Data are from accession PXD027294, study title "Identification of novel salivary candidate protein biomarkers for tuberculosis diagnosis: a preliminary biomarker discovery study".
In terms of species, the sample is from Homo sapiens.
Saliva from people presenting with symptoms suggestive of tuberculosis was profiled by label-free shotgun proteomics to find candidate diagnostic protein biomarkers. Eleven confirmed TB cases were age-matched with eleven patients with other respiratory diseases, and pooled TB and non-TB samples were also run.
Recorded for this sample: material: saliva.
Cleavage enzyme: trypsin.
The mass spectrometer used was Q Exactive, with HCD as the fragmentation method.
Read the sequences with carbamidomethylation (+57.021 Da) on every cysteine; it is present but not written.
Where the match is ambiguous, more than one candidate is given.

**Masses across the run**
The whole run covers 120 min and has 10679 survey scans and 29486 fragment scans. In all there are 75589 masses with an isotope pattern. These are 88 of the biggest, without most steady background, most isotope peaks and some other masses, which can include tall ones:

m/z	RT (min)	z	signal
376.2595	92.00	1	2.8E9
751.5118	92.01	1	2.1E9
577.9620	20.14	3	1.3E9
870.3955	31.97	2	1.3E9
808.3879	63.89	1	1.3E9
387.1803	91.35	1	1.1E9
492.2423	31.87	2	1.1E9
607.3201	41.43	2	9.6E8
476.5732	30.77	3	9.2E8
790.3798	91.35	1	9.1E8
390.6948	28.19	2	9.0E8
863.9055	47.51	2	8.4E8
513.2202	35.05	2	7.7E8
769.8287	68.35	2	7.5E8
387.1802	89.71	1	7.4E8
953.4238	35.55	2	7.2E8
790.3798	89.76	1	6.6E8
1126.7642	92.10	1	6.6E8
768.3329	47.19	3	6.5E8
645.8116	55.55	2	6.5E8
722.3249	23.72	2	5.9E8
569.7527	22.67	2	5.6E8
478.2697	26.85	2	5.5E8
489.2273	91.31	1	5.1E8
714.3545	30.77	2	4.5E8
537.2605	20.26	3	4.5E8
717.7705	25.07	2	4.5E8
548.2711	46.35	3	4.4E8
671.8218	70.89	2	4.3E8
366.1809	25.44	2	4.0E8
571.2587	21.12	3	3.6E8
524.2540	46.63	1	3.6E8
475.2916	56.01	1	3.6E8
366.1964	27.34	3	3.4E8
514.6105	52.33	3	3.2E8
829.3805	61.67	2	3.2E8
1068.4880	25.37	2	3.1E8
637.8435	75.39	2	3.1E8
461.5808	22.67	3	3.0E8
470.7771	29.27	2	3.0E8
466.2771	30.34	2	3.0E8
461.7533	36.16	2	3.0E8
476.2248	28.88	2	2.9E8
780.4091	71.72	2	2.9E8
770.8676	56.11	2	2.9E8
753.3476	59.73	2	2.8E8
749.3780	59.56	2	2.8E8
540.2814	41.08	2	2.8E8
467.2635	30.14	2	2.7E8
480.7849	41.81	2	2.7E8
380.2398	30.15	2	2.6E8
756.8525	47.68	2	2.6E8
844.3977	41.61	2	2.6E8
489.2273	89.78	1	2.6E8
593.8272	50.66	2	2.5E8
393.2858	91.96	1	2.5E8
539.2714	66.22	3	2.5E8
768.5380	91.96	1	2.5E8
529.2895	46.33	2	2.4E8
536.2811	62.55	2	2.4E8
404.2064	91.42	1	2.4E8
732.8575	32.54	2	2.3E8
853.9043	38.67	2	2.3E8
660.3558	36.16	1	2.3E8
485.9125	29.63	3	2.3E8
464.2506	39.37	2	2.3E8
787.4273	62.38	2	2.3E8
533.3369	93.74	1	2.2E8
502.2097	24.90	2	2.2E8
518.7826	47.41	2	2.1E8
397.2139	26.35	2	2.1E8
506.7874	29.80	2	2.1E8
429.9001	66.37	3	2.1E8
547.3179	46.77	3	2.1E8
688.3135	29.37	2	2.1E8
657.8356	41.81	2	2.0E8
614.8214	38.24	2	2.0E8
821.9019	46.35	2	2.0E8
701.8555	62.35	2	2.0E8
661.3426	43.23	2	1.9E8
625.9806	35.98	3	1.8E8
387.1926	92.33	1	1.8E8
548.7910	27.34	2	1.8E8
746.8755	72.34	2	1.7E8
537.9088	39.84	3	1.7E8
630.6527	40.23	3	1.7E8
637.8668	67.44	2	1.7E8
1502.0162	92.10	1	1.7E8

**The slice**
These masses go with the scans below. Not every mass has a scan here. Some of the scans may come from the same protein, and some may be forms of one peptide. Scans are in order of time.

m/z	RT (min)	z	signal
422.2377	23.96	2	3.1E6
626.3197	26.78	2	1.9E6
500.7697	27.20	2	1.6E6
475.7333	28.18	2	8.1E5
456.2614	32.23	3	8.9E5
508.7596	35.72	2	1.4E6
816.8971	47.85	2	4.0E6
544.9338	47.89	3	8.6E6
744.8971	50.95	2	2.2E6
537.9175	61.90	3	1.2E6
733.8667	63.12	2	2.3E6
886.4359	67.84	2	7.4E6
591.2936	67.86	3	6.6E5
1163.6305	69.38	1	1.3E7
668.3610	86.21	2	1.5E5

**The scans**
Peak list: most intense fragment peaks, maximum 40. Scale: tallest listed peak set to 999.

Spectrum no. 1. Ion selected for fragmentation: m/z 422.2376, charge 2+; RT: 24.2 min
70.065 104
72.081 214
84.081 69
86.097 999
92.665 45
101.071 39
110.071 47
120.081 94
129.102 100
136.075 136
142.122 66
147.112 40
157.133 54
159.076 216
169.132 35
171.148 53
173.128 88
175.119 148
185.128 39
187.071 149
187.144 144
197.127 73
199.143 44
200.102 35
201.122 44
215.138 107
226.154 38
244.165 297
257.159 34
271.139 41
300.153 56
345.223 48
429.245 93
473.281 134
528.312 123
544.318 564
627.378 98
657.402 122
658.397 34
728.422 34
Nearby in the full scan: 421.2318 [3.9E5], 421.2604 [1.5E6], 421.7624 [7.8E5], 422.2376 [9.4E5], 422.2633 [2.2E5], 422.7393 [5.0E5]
Interpretation: DAIAQAVR
Match confidence: firm
Marked peaks: 175.119 [y1] | 345.223 [y3] | 473.281 [y4] | 544.318 [y5] | 657.402 [y6] | 187.071 [b2] | 300.153 [b3] | 257.159 [y2-17] | 159.076 [a2] | 157.133 [internal-AI-28] | 185.128 [internal-AI] | 200.102 [internal-AQ] | 271.139 [internal-AQA] | 72.081 [imm(V)] | 86.097 [imm(L/I)] | 101.071 [imm(Q)]

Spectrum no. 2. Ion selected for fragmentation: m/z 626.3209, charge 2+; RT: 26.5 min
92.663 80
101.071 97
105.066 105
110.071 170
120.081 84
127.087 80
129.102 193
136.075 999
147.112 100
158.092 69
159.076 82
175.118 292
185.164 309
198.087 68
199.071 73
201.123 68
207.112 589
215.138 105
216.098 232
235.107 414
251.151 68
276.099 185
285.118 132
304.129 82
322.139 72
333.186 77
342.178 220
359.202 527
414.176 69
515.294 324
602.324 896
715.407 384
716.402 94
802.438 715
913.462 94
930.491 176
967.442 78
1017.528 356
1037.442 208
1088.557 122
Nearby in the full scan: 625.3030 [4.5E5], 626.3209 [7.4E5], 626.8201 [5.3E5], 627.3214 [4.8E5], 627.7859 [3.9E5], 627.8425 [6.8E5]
Interpretation: YASQSISGVPSR
Match confidence: firm
Marked peaks: 175.118 [y1] | 359.202 [y3] | 515.294 [y5] | 602.324 [y6] | 715.407 [y7] | 802.438 [y8] | 930.491 [y9] | 1017.528 [y10] | 1088.557 [y11] | 235.107 [b2] | 322.139 [b3] | 158.092 [y1-17] | 342.178 [y3-17] | 913.462 [y9-17] | 304.129 [b3-18] | 207.112 [a2] | 159.076 [internal-AS] | 198.087 [internal-SQ-18] | 201.123 [internal-SI] | 216.098 [internal-SQ] | 101.071 [imm(Q)] | 136.075 [imm(Y)]

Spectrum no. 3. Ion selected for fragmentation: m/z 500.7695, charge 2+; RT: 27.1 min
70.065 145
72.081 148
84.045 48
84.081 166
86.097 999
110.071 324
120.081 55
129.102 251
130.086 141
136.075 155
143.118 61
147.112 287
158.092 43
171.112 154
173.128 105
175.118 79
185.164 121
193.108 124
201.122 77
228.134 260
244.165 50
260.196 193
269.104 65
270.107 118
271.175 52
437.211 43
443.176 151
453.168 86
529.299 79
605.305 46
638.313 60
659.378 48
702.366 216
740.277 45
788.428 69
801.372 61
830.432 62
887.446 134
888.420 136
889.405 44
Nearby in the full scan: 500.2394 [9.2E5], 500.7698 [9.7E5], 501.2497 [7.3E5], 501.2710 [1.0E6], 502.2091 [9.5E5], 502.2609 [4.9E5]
Interpretation: LGGAPTEDLK
Match confidence: firm
Marked peaks: 147.112 [y1] | 260.196 [y2] | 702.366 [y6] | 887.446 [y9] | 171.112 [b2] | 228.134 [b3] | 129.102 [y1-18] | 130.086 [y1-17] | 143.118 [a2] | 443.176 [internal-PTED] | 70.065 [imm(P)] | 84.045 [imm(E-18)] | 84.081 [imm(K-17)] | 86.097 [imm(L/I)]

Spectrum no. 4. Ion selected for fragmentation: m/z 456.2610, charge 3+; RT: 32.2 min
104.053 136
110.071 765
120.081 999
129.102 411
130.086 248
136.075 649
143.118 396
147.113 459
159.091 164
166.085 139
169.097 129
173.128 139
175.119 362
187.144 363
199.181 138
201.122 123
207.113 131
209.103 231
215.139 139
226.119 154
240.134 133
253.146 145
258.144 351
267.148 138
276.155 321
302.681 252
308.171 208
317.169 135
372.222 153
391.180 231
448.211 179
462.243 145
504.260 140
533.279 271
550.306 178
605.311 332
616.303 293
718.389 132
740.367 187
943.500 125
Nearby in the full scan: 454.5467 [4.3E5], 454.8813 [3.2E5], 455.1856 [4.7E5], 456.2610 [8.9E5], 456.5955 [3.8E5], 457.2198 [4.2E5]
Interpretation: AVHK(+43.01)AVLTIDEK
Match confidence: fair
Marked peaks: 147.113 [y1] | 276.155 [y2] | 391.180 [y3] | 504.260 [y4] | 605.311 [y5] | 718.389 [y6] | 308.171 [b3] | 240.134 [b4^2] | 550.306 [b5] | 129.102 [y1-18] | 130.086 [y1-17] | 258.144 [y2-18] | 462.243 [b4-17] | 533.279 [b5-17] | 267.148 [b5-17^2] | 143.118 [a2] | 187.144 [internal-LT-28] | 215.139 [internal-LT] | 110.071 [imm(H)]

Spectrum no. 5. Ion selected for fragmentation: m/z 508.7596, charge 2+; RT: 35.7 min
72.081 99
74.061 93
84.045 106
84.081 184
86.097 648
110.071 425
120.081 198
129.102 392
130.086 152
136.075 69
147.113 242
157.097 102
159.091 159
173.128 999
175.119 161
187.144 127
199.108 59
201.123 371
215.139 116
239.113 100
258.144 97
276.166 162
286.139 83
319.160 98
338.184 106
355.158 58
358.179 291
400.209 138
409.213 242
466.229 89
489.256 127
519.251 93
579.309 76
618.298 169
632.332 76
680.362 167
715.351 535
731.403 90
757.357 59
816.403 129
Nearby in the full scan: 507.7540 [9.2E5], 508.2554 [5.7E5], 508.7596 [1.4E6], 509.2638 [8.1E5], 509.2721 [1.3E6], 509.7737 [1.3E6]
Interpretation: SLTPEQWR
Match confidence: firm
Marked peaks: 175.119 [y1] | 489.256 [y3] | 618.298 [y4] | 715.351 [y5] | 358.179 [y5^2] | 816.403 [y6] | 201.123 [b2] | 173.128 [a2] | 187.144 [internal-LT-28] | 199.108 [internal-TP] | 215.139 [internal-LT] | 355.158 [internal-PEQ] | 74.061 [imm(T)] | 84.045 [imm(E-18)] | 86.097 [imm(L/I)] | 159.091 [imm(W)]

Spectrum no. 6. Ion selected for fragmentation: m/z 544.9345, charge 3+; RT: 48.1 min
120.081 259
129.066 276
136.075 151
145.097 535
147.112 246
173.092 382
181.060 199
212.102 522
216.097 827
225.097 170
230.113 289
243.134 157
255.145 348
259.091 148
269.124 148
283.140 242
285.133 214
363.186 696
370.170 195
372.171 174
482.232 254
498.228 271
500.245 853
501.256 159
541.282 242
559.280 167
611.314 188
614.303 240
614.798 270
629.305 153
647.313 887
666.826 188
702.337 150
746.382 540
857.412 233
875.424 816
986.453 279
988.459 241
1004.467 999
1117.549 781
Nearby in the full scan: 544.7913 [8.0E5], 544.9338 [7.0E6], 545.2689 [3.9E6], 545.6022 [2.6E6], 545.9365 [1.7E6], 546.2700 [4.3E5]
Interpretation: GATASQLEEVFHSEK
Match confidence: firm
Marked peaks: 147.112 [y1] | 363.186 [y3] | 500.245 [y4] | 647.313 [y5] | 746.382 [y6] | 875.424 [y7] | 1004.467 [y8] | 1117.549 [y9] | 559.280 [y9^2] | 666.826 [y11^2] | 702.337 [y12^2] | 129.066 [b2] | 230.113 [b3] | 173.092 [y3-18^2] | 482.232 [y4-18] | 629.305 [y5-18] | 857.412 [y7-18] | 986.453 [y8-18] | 614.303 [y10-18^2] | 614.798 [y10-17^2] | 212.102 [b3-18] | 283.140 [b4-18] | 370.170 [b5-18] | 498.228 [b6-18] | 611.314 [b7-18] | 216.097 [internal-SQ] | 225.097 [internal-HS] | 243.134 [internal-LE] | 259.091 [internal-EE] | 285.133 [internal-FH] | 120.081 [imm(F)]

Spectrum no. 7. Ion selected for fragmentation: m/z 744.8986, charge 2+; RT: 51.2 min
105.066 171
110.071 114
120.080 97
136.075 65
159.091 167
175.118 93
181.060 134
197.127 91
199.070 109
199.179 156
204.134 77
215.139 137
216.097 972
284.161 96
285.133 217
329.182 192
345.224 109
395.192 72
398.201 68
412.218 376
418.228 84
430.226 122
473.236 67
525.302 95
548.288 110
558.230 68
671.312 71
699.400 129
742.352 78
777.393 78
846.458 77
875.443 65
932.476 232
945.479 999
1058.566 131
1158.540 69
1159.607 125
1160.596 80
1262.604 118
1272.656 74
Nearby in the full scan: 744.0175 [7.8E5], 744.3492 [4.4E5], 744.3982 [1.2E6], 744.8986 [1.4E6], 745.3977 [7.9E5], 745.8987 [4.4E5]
Interpretation: LLSGSRPVTQAGM(+15.99)R
Match confidence: tentative
Close rivals: LISGWGSTSSPQLR, speculative
Marked peaks (best match): 175.118 [y1] | 875.443 [y8] | 1262.604 [y12] | 199.179 [a2]

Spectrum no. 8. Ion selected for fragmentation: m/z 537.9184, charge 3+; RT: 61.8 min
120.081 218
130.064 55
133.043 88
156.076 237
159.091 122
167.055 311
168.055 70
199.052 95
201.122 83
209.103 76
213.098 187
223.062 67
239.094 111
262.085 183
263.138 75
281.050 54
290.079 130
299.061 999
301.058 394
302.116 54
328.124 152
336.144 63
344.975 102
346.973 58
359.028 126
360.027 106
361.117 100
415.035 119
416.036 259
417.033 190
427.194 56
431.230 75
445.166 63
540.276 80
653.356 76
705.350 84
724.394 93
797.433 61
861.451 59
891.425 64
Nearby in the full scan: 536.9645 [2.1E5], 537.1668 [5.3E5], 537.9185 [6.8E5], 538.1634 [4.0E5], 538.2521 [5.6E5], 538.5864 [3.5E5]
Interpretation: CEAFGWHAIIVDGH
Match confidence: firm
Marked peaks: 156.076 [y1] | 213.098 [y2] | 328.124 [y3] | 427.194 [y4] | 540.276 [y5] | 653.356 [y6] | 724.394 [y7] | 861.451 [y8] | 431.230 [y8^2] | 290.079 [b2] | 361.117 [b3] | 133.043 [a1] | 262.085 [a2] | 120.081 [imm(F)] | 159.091 [imm(W)]

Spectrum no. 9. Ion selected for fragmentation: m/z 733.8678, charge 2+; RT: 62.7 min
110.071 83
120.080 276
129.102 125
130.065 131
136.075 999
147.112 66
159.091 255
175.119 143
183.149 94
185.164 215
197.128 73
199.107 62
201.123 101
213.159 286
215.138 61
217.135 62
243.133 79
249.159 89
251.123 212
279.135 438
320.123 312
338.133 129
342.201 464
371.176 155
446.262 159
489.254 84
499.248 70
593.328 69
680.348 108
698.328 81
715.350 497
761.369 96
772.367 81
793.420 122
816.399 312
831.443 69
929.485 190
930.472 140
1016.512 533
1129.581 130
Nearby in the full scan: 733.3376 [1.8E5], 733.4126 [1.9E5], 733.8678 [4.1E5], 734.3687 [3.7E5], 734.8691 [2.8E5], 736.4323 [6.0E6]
Relative to scan 5, the neutral mass is about 450.22 Da heavier. Shared peaks include that scan's y1, y3, y5 and y6.
Interpretation: SSYLSLTPEQWR
Match confidence: firm
Marked peaks: 175.119 [y1] | 489.254 [y3] | 715.350 [y5] | 816.399 [y6] | 929.485 [y7] | 1016.512 [y8] | 338.133 [b3] | 698.328 [y5-17] | 320.123 [b3-18] | 197.128 [internal-LT-18] | 199.107 [internal-TP] | 201.123 [internal-LS] | 215.138 [internal-LT] | 136.075 [imm(Y)] | 159.091 [imm(W)]

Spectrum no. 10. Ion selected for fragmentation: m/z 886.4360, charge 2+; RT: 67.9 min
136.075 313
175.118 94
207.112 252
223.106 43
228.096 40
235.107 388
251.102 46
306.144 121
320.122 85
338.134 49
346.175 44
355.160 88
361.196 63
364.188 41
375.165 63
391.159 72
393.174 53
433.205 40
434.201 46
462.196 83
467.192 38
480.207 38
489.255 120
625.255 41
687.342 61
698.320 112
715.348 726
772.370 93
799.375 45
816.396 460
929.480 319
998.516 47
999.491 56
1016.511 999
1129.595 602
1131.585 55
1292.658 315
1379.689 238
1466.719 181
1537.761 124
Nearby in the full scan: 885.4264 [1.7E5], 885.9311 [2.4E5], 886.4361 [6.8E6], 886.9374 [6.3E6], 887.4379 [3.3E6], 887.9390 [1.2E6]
Relative to scan 9, the neutral mass is about 305.14 Da heavier. The peaks in common include scan 9's y1, y3, y5, y6, y7 and y8.
Interpretation: YAASSYLSLTPEQWR
Match confidence: firm
Marked peaks: 175.118 [y1] | 361.196 [y2] | 489.255 [y3] | 715.348 [y5] | 816.396 [y6] | 929.480 [y7] | 1016.511 [y8] | 1129.595 [y9] | 1292.658 [y10] | 1379.689 [y11] | 1466.719 [y12] | 1537.761 [y13] | 235.107 [b2] | 306.144 [b3] | 393.174 [b4] | 480.207 [b5] | 698.320 [y5-17] | 799.375 [y6-17] | 999.491 [y8-17] | 375.165 [b4-18] | 462.196 [b5-18] | 625.255 [b6-18] | 207.112 [a2] | 223.106 [internal-SY-28] | 251.102 [internal-SY] | 320.122 [internal-SSY-18] | 338.134 [internal-SSY] | 346.175 [internal-SYL-18] | 355.160 [internal-PEQ] | 364.188 [internal-SYL] | 136.075 [imm(Y)]

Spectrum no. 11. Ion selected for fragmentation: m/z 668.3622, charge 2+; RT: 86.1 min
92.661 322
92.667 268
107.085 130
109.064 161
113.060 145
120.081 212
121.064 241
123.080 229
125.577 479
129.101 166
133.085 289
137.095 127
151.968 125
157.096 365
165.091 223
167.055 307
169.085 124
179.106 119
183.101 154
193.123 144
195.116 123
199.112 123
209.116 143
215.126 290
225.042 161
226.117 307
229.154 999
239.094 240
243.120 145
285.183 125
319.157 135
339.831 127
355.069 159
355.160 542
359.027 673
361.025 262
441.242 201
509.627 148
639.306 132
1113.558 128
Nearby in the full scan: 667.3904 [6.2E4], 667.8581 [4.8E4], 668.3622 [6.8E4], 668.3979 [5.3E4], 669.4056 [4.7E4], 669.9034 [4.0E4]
Interpretation: unassigned

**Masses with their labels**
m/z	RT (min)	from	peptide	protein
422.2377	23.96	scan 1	DAIAQAVR	TKT
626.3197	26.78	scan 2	YASQSISGVPSR	IGKV6D-21 (or a close relative)
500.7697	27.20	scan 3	LGGAPTEDLK	MSLN
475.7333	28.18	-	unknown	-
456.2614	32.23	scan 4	AVHK(+43.01)AVLTIDEK (uncertain)	SERPINA1, if the peptide is right
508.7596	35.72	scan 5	SLTPEQWR	IGLL1
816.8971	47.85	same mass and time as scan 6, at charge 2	GATASQLEEVFHSEK	SERPINB13
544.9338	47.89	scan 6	GATASQLEEVFHSEK	SERPINB13
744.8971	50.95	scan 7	LLSGSRPVTQAGM(+15.99)R (only a guess)	-
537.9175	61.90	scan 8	CEAFGWHAIIVDGH	TKT
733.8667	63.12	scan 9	SSYLSLTPEQWR	IGLL1
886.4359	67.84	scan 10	YAASSYLSLTPEQWR	IGLL1
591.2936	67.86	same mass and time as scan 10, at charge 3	YAASSYLSLTPEQWR	IGLL1
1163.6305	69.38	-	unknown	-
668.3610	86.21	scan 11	unknown	-

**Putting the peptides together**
- Scans 1 and 8: 2 peptides of Transketolase (TKT, P29401). These scans cover residues 206-219 and 610-617 of its 623 residues.
- Scans 5, 9 and 10: 3 peptides of Immunoglobulin lambda-like polypeptide 1 (IGLL1, P15814). These scans cover residues 173-187 of its 213 residues.